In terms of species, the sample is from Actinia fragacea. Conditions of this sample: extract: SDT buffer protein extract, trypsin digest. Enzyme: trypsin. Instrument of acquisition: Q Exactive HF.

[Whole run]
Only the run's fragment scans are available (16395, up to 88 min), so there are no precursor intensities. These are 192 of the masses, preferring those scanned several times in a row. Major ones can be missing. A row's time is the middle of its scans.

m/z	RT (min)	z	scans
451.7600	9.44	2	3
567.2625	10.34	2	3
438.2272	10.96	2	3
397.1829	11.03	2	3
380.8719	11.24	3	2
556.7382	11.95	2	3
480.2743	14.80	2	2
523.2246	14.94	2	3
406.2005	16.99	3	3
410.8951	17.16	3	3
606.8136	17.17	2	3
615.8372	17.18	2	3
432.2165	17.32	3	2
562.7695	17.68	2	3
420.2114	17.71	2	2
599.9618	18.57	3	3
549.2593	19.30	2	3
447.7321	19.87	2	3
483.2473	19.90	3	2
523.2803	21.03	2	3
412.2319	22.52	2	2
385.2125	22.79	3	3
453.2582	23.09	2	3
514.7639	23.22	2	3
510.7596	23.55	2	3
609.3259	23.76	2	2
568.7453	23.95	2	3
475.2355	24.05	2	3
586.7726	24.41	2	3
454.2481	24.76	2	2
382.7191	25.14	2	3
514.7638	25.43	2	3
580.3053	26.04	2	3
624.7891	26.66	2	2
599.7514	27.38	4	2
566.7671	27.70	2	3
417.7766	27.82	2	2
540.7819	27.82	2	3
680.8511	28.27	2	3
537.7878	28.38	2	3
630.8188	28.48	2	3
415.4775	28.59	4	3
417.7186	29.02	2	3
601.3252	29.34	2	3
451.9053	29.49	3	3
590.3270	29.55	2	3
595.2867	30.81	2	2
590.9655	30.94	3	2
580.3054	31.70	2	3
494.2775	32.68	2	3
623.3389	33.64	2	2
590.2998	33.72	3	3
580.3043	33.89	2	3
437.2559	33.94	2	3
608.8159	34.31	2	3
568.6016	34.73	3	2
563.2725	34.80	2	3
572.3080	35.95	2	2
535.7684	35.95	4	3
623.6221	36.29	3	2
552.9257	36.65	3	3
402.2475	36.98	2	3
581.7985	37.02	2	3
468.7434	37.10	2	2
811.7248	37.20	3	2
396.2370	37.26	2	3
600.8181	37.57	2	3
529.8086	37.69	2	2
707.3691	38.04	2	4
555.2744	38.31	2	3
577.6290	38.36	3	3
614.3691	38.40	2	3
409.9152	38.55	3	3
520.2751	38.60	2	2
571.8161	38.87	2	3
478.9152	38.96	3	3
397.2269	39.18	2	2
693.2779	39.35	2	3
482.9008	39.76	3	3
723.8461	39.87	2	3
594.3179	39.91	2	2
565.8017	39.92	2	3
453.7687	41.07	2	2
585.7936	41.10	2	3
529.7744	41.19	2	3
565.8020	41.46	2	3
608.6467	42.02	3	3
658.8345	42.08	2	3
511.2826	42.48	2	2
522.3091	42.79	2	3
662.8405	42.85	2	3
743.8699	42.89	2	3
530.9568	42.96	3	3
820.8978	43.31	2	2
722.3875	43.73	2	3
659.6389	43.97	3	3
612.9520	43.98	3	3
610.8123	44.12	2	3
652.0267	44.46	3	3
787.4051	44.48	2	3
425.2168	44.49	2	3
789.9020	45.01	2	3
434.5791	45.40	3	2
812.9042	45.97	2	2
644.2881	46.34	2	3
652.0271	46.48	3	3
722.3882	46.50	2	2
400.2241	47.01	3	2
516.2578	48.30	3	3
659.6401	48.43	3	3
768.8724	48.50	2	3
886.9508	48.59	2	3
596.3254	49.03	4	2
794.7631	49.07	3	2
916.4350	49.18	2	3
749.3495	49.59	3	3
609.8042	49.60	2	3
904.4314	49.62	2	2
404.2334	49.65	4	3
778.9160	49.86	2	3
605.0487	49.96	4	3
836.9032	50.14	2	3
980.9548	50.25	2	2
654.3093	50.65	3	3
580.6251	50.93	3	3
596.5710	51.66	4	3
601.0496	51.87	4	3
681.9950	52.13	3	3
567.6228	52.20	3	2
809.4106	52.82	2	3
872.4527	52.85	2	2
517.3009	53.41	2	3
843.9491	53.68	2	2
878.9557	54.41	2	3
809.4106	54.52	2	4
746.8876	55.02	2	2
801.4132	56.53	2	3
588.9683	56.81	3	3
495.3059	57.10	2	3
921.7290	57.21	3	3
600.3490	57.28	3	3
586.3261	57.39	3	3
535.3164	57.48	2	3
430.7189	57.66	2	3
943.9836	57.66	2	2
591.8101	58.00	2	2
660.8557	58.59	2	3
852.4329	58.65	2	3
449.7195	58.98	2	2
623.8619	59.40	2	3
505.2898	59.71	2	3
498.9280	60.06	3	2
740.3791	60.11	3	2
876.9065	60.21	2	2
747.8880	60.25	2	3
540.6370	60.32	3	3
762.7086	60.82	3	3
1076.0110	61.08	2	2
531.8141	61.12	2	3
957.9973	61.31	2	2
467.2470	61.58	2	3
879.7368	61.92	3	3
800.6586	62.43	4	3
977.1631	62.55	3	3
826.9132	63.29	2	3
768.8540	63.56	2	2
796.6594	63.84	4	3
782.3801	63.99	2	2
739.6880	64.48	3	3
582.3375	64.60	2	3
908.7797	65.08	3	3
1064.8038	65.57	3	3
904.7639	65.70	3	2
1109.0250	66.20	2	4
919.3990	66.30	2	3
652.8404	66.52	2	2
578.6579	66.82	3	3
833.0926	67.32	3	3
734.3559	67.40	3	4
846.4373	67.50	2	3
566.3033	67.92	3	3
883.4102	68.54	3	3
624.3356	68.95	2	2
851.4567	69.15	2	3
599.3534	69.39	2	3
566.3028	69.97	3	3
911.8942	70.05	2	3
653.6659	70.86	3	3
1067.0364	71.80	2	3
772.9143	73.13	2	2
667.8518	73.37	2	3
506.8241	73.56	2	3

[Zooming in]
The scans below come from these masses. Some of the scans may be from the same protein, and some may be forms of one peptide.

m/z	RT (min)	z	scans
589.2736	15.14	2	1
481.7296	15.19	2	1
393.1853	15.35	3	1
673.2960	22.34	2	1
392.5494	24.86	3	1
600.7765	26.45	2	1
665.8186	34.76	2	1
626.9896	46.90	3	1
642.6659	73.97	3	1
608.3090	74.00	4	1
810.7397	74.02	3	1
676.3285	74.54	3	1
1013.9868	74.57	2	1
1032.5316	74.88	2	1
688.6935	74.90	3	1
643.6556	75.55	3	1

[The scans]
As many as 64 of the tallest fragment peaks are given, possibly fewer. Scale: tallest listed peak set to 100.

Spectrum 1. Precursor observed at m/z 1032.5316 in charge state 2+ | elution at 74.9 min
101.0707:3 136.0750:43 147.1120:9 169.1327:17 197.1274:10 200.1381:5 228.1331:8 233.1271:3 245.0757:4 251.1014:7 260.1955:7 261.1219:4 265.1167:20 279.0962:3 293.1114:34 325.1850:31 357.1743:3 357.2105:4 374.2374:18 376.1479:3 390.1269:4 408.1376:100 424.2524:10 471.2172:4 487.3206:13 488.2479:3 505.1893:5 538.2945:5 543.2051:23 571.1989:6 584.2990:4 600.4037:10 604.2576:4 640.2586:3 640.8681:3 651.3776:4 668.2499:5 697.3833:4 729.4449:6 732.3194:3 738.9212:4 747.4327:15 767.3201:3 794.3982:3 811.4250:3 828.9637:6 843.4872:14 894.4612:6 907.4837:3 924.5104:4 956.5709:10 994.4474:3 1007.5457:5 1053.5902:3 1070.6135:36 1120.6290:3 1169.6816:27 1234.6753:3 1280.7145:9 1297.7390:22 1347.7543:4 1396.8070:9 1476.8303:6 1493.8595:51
Top candidate: YEDYPVQVNLNELLNIK
How sure: 99%
Runners-up: none found
Peak annotations: 101.0707 -> immonium Q | 136.0750 -> immonium Y | 147.1120 -> y1 | 169.1327 -> internal PV-CO | 197.1274 -> internal PV | 200.1381 -> internal VQ-CO | 228.1331 -> internal VQ | 233.1271 -> internal YP-CO | 245.0757 -> internal ED | 251.1014 -> internal DY-CO | 260.1955 -> y2 | 261.1219 -> internal YP | 265.1167 -> a2 | 279.0962 -> internal DY | 293.1114 -> b2 | 325.1850 -> internal PVQ | 357.1743 -> internal LNE | 357.2105 -> y3-NH3 | 374.2374 -> y3 | 376.1479 -> internal DYP | 390.1269 -> b3-H2O | 408.1376 -> b3 | 424.2524 -> internal PVQV | 471.2172 -> internal NLNE | 487.3206 -> y4 | 488.2479 -> internal YPVQ | 505.1893 -> internal EDYP | 538.2945 -> internal PVQVN | 543.2051 -> a4 | 571.1989 -> b4 | 600.4037 -> y5 | 640.2586 -> a5 | 651.3776 -> internal PVQVNL | 668.2499 -> b5 | 729.4449 -> y6 | 738.9212 -> y13-NH3²⁺ | 747.4327 -> y13²⁺ | 767.3201 -> b6 | 828.9637 -> y14²⁺ | 843.4872 -> y7 | 956.5709 -> y8 | 994.4474 -> b8 | 1053.5902 -> y9-NH3 | 1070.6135 -> y9 | 1169.6816 -> y10 | 1280.7145 -> y11-NH3 | 1297.7390 -> y11 | 1396.8070 -> y12 | 1476.8303 -> y13-NH3 | 1493.8595 -> y13

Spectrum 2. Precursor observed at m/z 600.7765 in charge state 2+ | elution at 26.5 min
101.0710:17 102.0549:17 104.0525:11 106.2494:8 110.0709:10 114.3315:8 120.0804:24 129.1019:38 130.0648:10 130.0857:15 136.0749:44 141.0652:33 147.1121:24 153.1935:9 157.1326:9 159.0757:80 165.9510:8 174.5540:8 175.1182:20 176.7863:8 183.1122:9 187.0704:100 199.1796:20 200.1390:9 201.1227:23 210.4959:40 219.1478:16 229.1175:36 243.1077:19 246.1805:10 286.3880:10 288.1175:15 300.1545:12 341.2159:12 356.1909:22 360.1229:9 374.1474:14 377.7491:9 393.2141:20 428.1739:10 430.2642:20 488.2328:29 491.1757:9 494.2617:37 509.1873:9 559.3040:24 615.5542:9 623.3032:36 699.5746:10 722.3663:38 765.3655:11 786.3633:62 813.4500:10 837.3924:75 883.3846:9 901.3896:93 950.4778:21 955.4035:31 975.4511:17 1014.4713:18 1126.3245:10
Top candidate: GEIDYETM[Oxidation]VK
How sure: 99%
Runners-up: none found
Peak annotations: 102.0549 -> immonium E | 104.0525 -> immonium M | 129.1019 -> y1-H2O | 130.0857 -> y1-NH3 | 136.0749 -> immonium Y | 147.1121 -> y1 | 159.0757 -> a2 | 187.0704 -> b2 | 201.1227 -> internal ID-CO | 229.1175 -> internal ID | 246.1805 -> y2 | 300.1545 -> b3 | 393.2141 -> y3 | 430.2642 -> y4-CH4SO | 494.2617 -> y4 | 509.1873 -> internal DYET | 559.3040 -> y5-CH4SO | 623.3032 -> y5 | 722.3663 -> y6-CH4SO | 786.3633 -> y6 | 837.3924 -> y7-CH4SO | 883.3846 -> y7-H2O | 901.3896 -> y7 | 950.4778 -> y8-CH4SO | 1014.4713 -> y8

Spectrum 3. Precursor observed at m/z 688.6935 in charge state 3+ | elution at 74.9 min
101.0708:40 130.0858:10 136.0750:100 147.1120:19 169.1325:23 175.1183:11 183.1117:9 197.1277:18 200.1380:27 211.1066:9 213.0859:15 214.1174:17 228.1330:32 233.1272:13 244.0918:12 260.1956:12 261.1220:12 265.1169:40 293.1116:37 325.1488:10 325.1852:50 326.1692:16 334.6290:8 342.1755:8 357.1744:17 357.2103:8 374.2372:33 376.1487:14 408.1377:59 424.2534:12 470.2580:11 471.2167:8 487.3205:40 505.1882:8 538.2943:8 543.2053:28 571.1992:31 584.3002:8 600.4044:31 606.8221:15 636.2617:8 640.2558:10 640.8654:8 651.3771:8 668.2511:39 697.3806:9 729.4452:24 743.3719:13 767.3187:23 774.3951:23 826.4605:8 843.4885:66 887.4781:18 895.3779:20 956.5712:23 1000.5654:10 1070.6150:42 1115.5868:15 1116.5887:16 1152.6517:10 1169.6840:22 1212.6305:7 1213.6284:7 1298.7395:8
The same neutral mass as scan 1, in a different charge state and at about the same time. Shared peaks include that scan's y3, y4, y5, y6, y7, y8, y9 and y10.
Top candidate: YEDYPVQVNLNELLNIK
How sure: 99%
Runners-up: none found
Peak annotations: 101.0708 -> immonium Q | 130.0858 -> y1-NH3 | 136.0750 -> immonium Y | 147.1120 -> y1 | 169.1325 -> internal PV-CO | 197.1277 -> internal PV | 200.1380 -> internal VQ-CO | 214.1174 -> internal VN | 228.1330 -> internal VQ | 233.1272 -> internal YP-CO | 244.0918 -> internal NE | 260.1956 -> y2 | 261.1220 -> internal YP | 265.1169 -> a2 | 293.1116 -> b2 | 325.1852 -> internal PVQ | 342.1755 -> internal QVN | 357.1744 -> internal LNE | 357.2103 -> y3-NH3 | 374.2372 -> y3 | 376.1487 -> internal DYP | 408.1377 -> b3 | 424.2534 -> internal PVQV | 470.2580 -> internal LNEL | 471.2167 -> internal NLNE | 487.3205 -> y4 | 505.1882 -> internal EDYP | 538.2943 -> internal PVQVN | 543.2053 -> a4 | 571.1992 -> b4 | 600.4044 -> y5 | 640.2558 -> a5 | 640.8654 -> y11-NH3²⁺ | 651.3771 -> internal PVQVNL | 668.2511 -> b5 | 729.4452 -> y6 | 767.3187 -> b6 | 826.4605 -> y7-NH3 | 843.4885 -> y7 | 895.3779 -> b7 | 956.5712 -> y8 | 1070.6150 -> y9 | 1152.6517 -> y10-NH3 | 1169.6840 -> y10

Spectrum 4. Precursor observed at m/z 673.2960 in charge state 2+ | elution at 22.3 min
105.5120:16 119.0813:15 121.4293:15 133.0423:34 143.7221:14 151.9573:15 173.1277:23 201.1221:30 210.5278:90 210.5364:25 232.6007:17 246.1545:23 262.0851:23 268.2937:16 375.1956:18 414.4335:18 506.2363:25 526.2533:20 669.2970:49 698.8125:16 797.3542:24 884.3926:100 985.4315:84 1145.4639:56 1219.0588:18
Top candidate: VTC[Carbamidomethyl]TSQYMEAR
How sure: 99%
Runners-up: none found
Peak annotations: 133.0423 -> immonium C(cam) | 173.1277 -> a2 | 201.1221 -> b2 | 246.1545 -> y2 | 262.0851 -> internal TC[Carbamidomethyl] | 375.1956 -> y3 | 506.2363 -> y4 | 669.2970 -> y5 | 797.3542 -> y6 | 884.3926 -> y7 | 985.4315 -> y8 | 1145.4639 -> y9

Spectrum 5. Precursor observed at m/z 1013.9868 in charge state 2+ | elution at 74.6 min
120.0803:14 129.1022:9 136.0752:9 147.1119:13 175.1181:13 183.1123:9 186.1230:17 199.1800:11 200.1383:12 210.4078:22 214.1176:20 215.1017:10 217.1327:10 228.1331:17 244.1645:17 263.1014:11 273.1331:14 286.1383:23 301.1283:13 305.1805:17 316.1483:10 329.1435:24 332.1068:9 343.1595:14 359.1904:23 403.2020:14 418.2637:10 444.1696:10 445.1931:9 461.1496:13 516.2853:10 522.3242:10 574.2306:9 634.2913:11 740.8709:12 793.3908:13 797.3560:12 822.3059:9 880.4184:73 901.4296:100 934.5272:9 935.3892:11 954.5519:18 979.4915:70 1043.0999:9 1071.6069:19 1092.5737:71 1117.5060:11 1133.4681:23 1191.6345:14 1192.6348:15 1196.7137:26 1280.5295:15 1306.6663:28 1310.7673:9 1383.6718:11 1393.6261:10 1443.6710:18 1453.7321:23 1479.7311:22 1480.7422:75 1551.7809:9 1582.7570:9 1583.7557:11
Top candidate: LSDEEFDVLVSNYINNR
How sure: 99%
Runners-up: none found
Peak annotations: 120.0803 -> immonium F | 136.0752 -> immonium Y | 175.1181 -> y1 | 183.1123 -> b2-H2O | 316.1483 -> b3 | 332.1068 -> internal SDE | 403.2020 -> y3 | 445.1931 -> b4 | 461.1496 -> internal SDEE | 516.2853 -> y4 | 574.2306 -> b5 | 793.3908 -> y6 | 880.4184 -> y7 | 935.3892 -> b8 | 979.4915 -> y8 | 1092.5737 -> y9 | 1191.6345 -> y10 | 1192.6348 -> y10 13C | 1306.6663 -> y11 | 1453.7321 -> y12

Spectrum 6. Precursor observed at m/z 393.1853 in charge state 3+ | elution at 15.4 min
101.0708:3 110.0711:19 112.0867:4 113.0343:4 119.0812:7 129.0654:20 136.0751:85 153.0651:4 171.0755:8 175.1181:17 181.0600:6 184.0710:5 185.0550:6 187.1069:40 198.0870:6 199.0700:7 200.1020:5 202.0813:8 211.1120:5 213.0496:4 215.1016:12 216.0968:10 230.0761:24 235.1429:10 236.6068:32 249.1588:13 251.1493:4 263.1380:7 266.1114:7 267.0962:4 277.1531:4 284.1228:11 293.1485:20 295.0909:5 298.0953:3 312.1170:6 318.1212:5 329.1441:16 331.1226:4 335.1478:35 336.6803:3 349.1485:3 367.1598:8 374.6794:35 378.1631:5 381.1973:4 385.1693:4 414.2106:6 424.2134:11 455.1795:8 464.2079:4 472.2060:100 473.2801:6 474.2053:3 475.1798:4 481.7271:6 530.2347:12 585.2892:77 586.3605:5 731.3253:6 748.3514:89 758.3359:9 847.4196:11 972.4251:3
Top candidate: TNDVYLHC[Carbamidomethyl]R
How sure: 99%
Runners-up: none found
Peak annotations: 110.0711 -> immonium H | 112.0867 -> immonium R-NH3 | 136.0751 -> immonium Y | 175.1181 -> y1 | 187.1069 -> internal DV-CO | 198.0870 -> b2-H2O | 199.0700 -> b2-NH3 | 202.0813 -> internal ND-CO | 215.1016 -> internal DV | 216.0968 -> b2 | 230.0761 -> internal ND | 235.1429 -> internal VY-CO | 236.6068 -> y3²⁺ | 249.1588 -> internal YL-CO | 251.1493 -> internal LH | 263.1380 -> internal VY | 277.1531 -> internal YL | 293.1485 -> y4²⁺ | 298.0953 -> internal HC[Carbamidomethyl] | 318.1212 -> y2-NH3 | 329.1441 -> internal NDV | 331.1226 -> b3 | 335.1478 -> y2 | 374.6794 -> y5²⁺ | 378.1631 -> internal DVY | 414.2106 -> internal YLH | 424.2134 -> y6²⁺ | 455.1795 -> y3-NH3 | 472.2060 -> y3 | 481.7271 -> y7²⁺ | 530.2347 -> y8-NH3²⁺ | 585.2892 -> y4 | 731.3253 -> y5-NH3 | 748.3514 -> y5 | 847.4196 -> y6

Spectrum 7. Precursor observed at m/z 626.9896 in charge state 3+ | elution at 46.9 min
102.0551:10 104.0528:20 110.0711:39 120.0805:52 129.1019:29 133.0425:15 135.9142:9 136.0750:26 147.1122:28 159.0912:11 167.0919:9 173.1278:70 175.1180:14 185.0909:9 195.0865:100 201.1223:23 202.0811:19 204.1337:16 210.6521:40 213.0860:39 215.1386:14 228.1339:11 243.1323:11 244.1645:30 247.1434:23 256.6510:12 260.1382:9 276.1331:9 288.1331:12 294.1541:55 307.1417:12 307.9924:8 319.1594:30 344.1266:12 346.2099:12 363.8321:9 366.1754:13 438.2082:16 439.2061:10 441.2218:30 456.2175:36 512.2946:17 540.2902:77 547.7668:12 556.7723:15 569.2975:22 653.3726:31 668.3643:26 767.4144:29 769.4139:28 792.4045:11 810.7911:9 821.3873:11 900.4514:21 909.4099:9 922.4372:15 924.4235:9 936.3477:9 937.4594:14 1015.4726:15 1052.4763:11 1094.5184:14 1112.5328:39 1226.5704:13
Top candidate: unidentified

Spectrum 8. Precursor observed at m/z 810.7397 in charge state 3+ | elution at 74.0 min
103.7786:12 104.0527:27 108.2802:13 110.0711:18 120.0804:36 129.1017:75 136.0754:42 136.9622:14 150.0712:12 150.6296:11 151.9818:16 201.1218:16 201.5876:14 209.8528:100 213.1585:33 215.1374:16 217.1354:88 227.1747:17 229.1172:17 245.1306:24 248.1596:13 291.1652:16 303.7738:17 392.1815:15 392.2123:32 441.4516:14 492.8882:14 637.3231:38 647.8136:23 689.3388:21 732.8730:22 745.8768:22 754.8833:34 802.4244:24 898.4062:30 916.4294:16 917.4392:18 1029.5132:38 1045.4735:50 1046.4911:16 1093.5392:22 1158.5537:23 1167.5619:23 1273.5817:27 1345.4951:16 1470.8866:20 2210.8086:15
Top candidate: MIEKDDALLKDIFDLYDTSGK
How sure: 90%
Runners-up: none found
Peak annotations: 104.0527 -> immonium M | 120.0804 -> immonium F | 129.1017 -> y1-H2O | 136.0754 -> immonium Y | 217.1354 -> a2 | 245.1306 -> b2 | 291.1652 -> y3 | 392.2123 -> y4 | 898.4062 -> y8 | 916.4294 -> b8 | 917.4392 -> b8 13C | 1029.5132 -> b9 | 1045.4735 -> y9 | 1093.5392 -> y19²⁺ | 1158.5537 -> y10 | 1273.5817 -> y11

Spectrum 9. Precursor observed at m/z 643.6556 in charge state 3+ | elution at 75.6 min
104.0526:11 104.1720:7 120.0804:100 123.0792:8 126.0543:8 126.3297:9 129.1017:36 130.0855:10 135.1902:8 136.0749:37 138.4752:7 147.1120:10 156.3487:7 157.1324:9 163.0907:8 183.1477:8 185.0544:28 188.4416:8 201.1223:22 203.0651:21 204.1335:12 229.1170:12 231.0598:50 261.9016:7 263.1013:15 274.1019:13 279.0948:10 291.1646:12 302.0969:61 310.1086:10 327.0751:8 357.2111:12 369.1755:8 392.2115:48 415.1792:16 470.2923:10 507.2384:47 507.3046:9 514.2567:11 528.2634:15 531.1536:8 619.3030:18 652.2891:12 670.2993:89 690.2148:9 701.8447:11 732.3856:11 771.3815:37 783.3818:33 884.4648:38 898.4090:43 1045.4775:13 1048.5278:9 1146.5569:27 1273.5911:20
Against scan 8, the neutral mass is about 501.25 Da lighter. Shared peaks include scan 8's y3, y4, y8, y9 and y11. Shifted by that mass: scan 8's b8 to 415.1792 (b4 here), b9 to 528.2634 (b5 here).
Top candidate: DDALLKDIFDLYDTSGK
How sure: 99%
Runners-up: none found
Peak annotations: 120.0804 -> immonium F | 129.1017 -> y1-H2O | 130.0855 -> y1-NH3 | 136.0749 -> immonium Y | 147.1120 -> y1 | 201.1223 -> internal DI-CO | 203.0651 -> a2 | 204.1335 -> y2 | 229.1170 -> internal DI | 231.0598 -> b2 | 263.1013 -> internal FD | 274.1019 -> a3 | 279.0948 -> internal YD | 291.1646 -> y3 | 302.0969 -> b3 | 357.2111 -> internal LKD | 392.2115 -> y4 | 415.1792 -> b4 | 470.2923 -> internal LLKD | 507.2384 -> y5 | 528.2634 -> b5 | 652.2891 -> y6-H2O | 670.2993 -> y6 | 771.3815 -> b7 | 783.3818 -> y7 | 884.4648 -> b8 | 898.4090 -> y8 | 1045.4775 -> y9 | 1146.5569 -> b10 | 1273.5911 -> y11

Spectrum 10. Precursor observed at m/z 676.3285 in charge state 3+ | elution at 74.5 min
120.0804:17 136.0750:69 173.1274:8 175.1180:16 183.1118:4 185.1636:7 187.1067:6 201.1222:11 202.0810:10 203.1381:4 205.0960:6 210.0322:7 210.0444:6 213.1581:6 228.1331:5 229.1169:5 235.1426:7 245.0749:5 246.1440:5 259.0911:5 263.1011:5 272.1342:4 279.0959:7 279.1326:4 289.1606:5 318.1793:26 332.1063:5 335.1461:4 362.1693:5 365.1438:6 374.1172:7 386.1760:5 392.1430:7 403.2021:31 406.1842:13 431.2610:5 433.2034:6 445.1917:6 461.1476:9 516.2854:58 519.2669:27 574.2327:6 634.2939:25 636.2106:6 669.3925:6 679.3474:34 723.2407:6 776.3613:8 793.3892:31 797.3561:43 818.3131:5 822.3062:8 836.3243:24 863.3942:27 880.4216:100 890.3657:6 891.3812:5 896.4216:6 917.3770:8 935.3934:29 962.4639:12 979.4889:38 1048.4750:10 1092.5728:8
Same neutral mass as scan 5, at another charge and at about the same time. The peaks in common include that scan's b8, y1, y3, y4, y6, y7, y8 and y9.
Top candidate: LSDEEFDVLVSNYINNR
How sure: 99%
Runners-up: none found
Peak annotations: 120.0804 -> immonium F | 136.0750 -> immonium Y | 173.1274 -> a2 | 175.1180 -> y1 | 183.1118 -> b2-H2O | 185.1636 -> internal VL-CO | 187.1067 -> internal VS | 201.1222 -> b2 | 202.0810 -> internal SN | 213.1581 -> internal VL | 228.1331 -> internal IN | 245.0749 -> internal DE | 259.0911 -> internal EE | 263.1011 -> internal FD | 272.1342 -> y2-NH3 | 289.1606 -> y2 | 332.1063 -> internal SDE | 362.1693 -> internal FDV | 365.1438 -> internal SNY | 374.1172 -> internal DEE | 386.1760 -> y3-NH3 | 392.1430 -> internal EFD | 403.2021 -> y3 | 445.1917 -> b4 | 461.1476 -> internal SDEE | 516.2854 -> y4 | 574.2327 -> b5 | 679.3474 -> y5 | 776.3613 -> y6-NH3 | 793.3892 -> y6 | 818.3131 -> b7-H2O | 836.3243 -> b7 | 863.3942 -> y7-NH3 | 880.4216 -> y7 | 917.3770 -> b8-H2O | 935.3934 -> b8 | 962.4639 -> y8-NH3 | 979.4889 -> y8 | 1048.4750 -> b9 | 1092.5728 -> y9

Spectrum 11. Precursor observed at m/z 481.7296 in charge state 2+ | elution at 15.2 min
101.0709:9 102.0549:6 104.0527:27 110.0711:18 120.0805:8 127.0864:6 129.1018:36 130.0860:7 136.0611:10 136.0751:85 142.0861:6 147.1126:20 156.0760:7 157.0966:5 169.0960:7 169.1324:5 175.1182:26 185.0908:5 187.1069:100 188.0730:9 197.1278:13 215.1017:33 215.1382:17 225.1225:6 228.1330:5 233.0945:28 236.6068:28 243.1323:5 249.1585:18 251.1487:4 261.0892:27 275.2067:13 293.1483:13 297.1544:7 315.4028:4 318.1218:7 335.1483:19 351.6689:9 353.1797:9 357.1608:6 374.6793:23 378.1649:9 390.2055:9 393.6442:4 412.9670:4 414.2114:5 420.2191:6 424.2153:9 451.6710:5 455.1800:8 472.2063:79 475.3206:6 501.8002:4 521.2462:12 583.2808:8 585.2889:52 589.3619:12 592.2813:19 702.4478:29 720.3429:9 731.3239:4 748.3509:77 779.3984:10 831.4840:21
Against scan 6, the neutral mass is about 215.09 Da lighter. Shared peaks include scan 6's y1, y2, y3, y4, y4²⁺, y5, y5²⁺ and y6²⁺.
Top candidate: DVYLHC[Carbamidomethyl]R
How sure: 99%
Runners-up: none found
Peak annotations: 110.0711 -> immonium H | 136.0751 -> immonium Y | 175.1182 -> y1 | 187.1069 -> a2 | 215.1017 -> b2 | 251.1487 -> internal LH | 293.1483 -> y4²⁺ | 318.1218 -> y2-NH3 | 335.1483 -> y2 | 374.6793 -> y5²⁺ | 378.1649 -> b3 | 414.2114 -> internal YLH | 424.2153 -> y6²⁺ | 455.1800 -> y3-NH3 | 472.2063 -> y3 | 585.2889 -> y4 | 731.3239 -> y5-NH3 | 748.3509 -> y5

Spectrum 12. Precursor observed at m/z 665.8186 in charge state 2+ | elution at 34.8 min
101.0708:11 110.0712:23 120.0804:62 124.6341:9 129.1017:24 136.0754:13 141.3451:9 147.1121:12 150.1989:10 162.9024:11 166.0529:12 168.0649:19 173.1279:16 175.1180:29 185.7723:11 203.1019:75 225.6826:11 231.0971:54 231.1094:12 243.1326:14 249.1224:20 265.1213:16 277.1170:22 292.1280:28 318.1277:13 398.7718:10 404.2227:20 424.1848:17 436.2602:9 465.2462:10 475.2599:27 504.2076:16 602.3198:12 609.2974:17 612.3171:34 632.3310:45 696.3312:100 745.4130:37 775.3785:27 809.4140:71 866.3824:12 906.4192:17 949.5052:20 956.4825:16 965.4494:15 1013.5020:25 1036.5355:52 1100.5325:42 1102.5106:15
Top candidate: TESGFISSSM[Oxidation]LR
How sure: 99%
Runners-up: none found
Peak annotations: 120.0804 -> immonium F | 175.1180 -> y1 | 203.1019 -> a2 | 231.0971 -> b2 | 292.1280 -> internal SGF | 318.1277 -> b3 | 504.2076 -> b5-H2O | 609.2974 -> y5 | 632.3310 -> y6-CH4SO | 696.3312 -> y6 | 745.4130 -> y7-CH4SO | 809.4140 -> y7 | 949.5052 -> y9-CH4SO | 956.4825 -> y8 | 1013.5020 -> y9 | 1036.5355 -> y10-CH4SO | 1100.5325 -> y10

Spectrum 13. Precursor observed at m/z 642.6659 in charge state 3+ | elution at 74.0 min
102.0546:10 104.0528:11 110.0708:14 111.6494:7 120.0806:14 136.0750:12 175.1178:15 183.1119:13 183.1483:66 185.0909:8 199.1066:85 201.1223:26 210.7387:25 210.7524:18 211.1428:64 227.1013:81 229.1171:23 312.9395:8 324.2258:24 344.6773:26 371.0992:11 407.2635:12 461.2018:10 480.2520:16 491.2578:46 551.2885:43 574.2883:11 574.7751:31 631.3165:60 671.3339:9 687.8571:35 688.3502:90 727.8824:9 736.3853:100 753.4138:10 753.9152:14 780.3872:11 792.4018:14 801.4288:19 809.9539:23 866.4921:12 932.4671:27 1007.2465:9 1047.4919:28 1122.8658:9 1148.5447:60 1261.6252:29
Top candidate: LDPEPLLTDMIHAAAYR
How sure: 99%
Runners-up: none found
Peak annotations: 102.0546 -> immonium E | 104.0528 -> immonium M | 110.0708 -> immonium H | 136.0750 -> immonium Y | 175.1178 -> y1 | 183.1483 -> internal PL-CO | 199.1066 -> internal PE-CO | 201.1223 -> a2 | 211.1428 -> internal PL | 227.1013 -> internal PE | 229.1171 -> b2 | 324.2258 -> internal PLL | 344.6773 -> y6²⁺ | 461.2018 -> internal LTDM | 480.2520 -> y4 | 551.2885 -> y5 | 574.7751 -> y10²⁺ | 631.3165 -> y11²⁺ | 671.3339 -> internal PLLTDM | 687.8571 -> y12²⁺ | 688.3502 -> y6 | 736.3853 -> y13²⁺ | 801.4288 -> y7 | 932.4671 -> y8 | 1047.4919 -> y9 | 1148.5447 -> y10 | 1261.6252 -> y11

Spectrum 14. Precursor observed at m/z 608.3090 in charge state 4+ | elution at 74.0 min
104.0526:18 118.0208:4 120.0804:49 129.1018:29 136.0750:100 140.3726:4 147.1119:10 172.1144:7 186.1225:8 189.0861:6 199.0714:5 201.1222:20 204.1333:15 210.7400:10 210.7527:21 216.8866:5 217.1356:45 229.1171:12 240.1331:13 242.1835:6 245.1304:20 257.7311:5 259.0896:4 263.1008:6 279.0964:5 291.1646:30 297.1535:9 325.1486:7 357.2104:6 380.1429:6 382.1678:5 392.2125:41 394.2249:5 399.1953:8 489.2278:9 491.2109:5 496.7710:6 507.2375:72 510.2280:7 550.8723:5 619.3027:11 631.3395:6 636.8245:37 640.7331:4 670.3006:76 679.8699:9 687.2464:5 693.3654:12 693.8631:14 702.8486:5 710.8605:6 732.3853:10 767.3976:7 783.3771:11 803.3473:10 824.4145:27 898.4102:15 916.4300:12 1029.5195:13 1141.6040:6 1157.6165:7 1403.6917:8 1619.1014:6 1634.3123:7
Same neutral mass as scan 8, in a different charge state and at about the same time. The peaks in common include that scan's b2, b8, b9, y3, y4 and y8.
Top candidate: MIEKDDALLKDIFDLYDTSGK
How sure: 99%
Runners-up: none found
Peak annotations: 104.0526 -> immonium M | 120.0804 -> immonium F | 129.1018 -> y1-H2O | 136.0750 -> immonium Y | 147.1119 -> y1 | 186.1225 -> y2-H2O | 189.0861 -> internal TS | 201.1222 -> internal DI-CO | 204.1333 -> y2 | 217.1356 -> a2 | 229.1171 -> internal DI | 242.1835 -> internal LK | 245.1304 -> b2 | 263.1008 -> internal FD | 279.0964 -> internal YD | 291.1646 -> y3 | 357.2104 -> internal LKD | 380.1429 -> internal YDT | 392.2125 -> y4 | 489.2278 -> y5-H2O | 491.2109 -> internal DIFD | 507.2375 -> y5 | 636.8245 -> b11²⁺ | 670.3006 -> y6 | 693.3654 -> b12²⁺ | 693.8631 -> b12²⁺ 13C | 783.3771 -> y7 | 824.4145 -> b14²⁺ | 898.4102 -> y8 | 916.4300 -> b8 | 1029.5195 -> b9 | 1157.6165 -> b10

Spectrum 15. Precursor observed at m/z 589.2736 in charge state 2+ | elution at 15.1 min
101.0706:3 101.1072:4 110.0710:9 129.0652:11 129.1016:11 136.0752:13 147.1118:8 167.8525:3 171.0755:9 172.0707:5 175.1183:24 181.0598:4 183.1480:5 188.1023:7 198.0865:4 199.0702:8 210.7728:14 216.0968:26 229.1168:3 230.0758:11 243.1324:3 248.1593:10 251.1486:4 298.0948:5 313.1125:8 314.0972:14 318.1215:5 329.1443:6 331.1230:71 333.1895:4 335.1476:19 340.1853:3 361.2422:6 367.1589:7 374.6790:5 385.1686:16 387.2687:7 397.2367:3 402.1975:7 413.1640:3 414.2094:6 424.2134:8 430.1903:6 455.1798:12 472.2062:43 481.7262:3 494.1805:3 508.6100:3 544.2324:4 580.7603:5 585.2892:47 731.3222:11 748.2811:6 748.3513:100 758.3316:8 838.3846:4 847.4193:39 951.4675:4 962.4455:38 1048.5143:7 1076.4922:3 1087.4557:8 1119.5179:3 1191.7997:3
The same neutral mass as scan 6, in a different charge state and at about the same time. Recurring here: that scan's y2, y3, y4, y5, y5²⁺, y6, y6²⁺ and y7²⁺.
Top candidate: TNDVYLHC[Carbamidomethyl]R
How sure: 99%
Runners-up: none found
Peak annotations: 110.0710 -> immonium H | 136.0752 -> immonium Y | 175.1183 -> y1 | 188.1023 -> a2 | 198.0865 -> b2-H2O | 199.0702 -> b2-NH3 | 216.0968 -> b2 | 230.0758 -> internal ND | 251.1486 -> internal LH | 298.0948 -> internal HC[Carbamidomethyl] | 313.1125 -> b3-H2O | 314.0972 -> b3-NH3 | 318.1215 -> y2-NH3 | 329.1443 -> internal NDV | 331.1230 -> b3 | 335.1476 -> y2 | 374.6790 -> y5²⁺ | 402.1975 -> a4 | 413.1640 -> b4-NH3 | 414.2094 -> internal YLH | 424.2134 -> y6²⁺ | 430.1903 -> b4 | 455.1798 -> y3-NH3 | 472.2062 -> y3 | 481.7262 -> y7²⁺ | 580.7603 -> precursor-NH3²⁺ | 585.2892 -> y4 | 731.3222 -> y5-NH3 | 748.3513 -> y5 | 847.4193 -> y6 | 962.4455 -> y7 | 1076.4922 -> y8

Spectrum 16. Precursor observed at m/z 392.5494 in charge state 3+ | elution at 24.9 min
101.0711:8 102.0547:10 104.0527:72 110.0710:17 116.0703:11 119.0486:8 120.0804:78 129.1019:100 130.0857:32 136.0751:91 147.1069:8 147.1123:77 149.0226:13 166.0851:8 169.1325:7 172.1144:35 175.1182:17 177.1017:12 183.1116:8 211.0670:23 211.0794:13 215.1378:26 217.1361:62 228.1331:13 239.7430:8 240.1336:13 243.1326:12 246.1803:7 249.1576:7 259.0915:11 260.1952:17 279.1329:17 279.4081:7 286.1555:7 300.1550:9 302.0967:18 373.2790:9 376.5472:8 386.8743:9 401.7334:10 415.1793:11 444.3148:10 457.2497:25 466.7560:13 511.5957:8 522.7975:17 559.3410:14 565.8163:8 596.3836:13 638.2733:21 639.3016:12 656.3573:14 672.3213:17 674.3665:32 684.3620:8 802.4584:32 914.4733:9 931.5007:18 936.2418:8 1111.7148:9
Top candidate: MIEKDDALLK
How sure: 99%
Runners-up: none found
Peak annotations: 102.0547 -> immonium E | 104.0527 -> immonium M | 129.1019 -> y1-H2O | 130.0857 -> y1-NH3 | 147.1123 -> y1 | 217.1361 -> a2 | 260.1952 -> y2 | 300.1550 -> internal DAL | 302.0967 -> internal DDA | 373.2790 -> y3 | 386.8743 -> precursor-NH3³⁺ | 401.7334 -> y7²⁺ | 415.1793 -> internal DDAL | 444.3148 -> y4 | 457.2497 -> y8-H2O²⁺ | 522.7975 -> y9²⁺ | 559.3410 -> y5 | 656.3573 -> y6-H2O | 674.3665 -> y6 | 802.4584 -> y7 | 914.4733 -> y8-NH3 | 931.5007 -> y8

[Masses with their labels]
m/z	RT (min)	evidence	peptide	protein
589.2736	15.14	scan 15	TNDVYLHC[Carbamidomethyl]R	ZP domain-containing protein-like (A0A6P8H8V9)
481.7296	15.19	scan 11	DVYLHC[Carbamidomethyl]R	ZP domain-containing protein-like (A0A6P8H8V9)
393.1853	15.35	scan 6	TNDVYLHC[Carbamidomethyl]R	ZP domain-containing protein-like (A0A6P8H8V9)
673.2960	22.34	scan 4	VTC[Carbamidomethyl]TSQYMEAR	ZP domain-containing protein-like (A0A6P8H8V9)
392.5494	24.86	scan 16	MIEKDDALLK	Myosin-2 essential light chain-like (A0A6P8HQL0)
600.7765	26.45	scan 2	GEIDYETM[Oxidation]VK	Myosin-2 essential light chain-like (A0A6P8HQL0)
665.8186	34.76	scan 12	TESGFISSSM[Oxidation]LR	Myosin-2 essential light chain-like (A0A6P8HQL0)
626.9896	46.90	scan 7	unknown	-
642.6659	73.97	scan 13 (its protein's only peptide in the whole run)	LDPEPLLTDMIHAAAYR	Mitochondrial-processing peptidase subunit alpha (A0A6P8HJV6) (rests on one peptide)
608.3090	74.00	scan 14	MIEKDDALLKDIFDLYDTSGK	Myosin-2 essential light chain-like (A0A6P8HQL0)
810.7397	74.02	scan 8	MIEKDDALLKDIFDLYDTSGK	Myosin-2 essential light chain-like (A0A6P8HQL0)
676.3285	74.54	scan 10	LSDEEFDVLVSNYINNR	Myosin-2 essential light chain-like (A0A6P8HQL0)
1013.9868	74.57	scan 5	LSDEEFDVLVSNYINNR	Myosin-2 essential light chain-like (A0A6P8HQL0)
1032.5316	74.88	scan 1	YEDYPVQVNLNELLNIK	ZP domain-containing protein-like (A0A6P8H8V9)
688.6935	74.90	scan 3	YEDYPVQVNLNELLNIK	ZP domain-containing protein-like (A0A6P8H8V9)
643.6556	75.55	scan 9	DDALLKDIFDLYDTSGK	Myosin-2 essential light chain-like (A0A6P8HQL0)

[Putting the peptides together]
- Scans 1, 3, 4, 6, 11 and 15: 4 peptides of ZP domain-containing protein-like (LOC116286477, A0A6P8H8V9, Actinia tenebrosa). These scans cover residues 51-61, 189-205 and 275-283 of its 392 residues.
- Scans 2, 5, 8, 9, 10, 12, 14 and 16: 6 peptides of Myosin-2 essential light chain-like (LOC116291873, A0A6P8HQL0, Actinia tenebrosa). These scans cover residues 6-26, 100-111 and 121-147 of its 152 residues.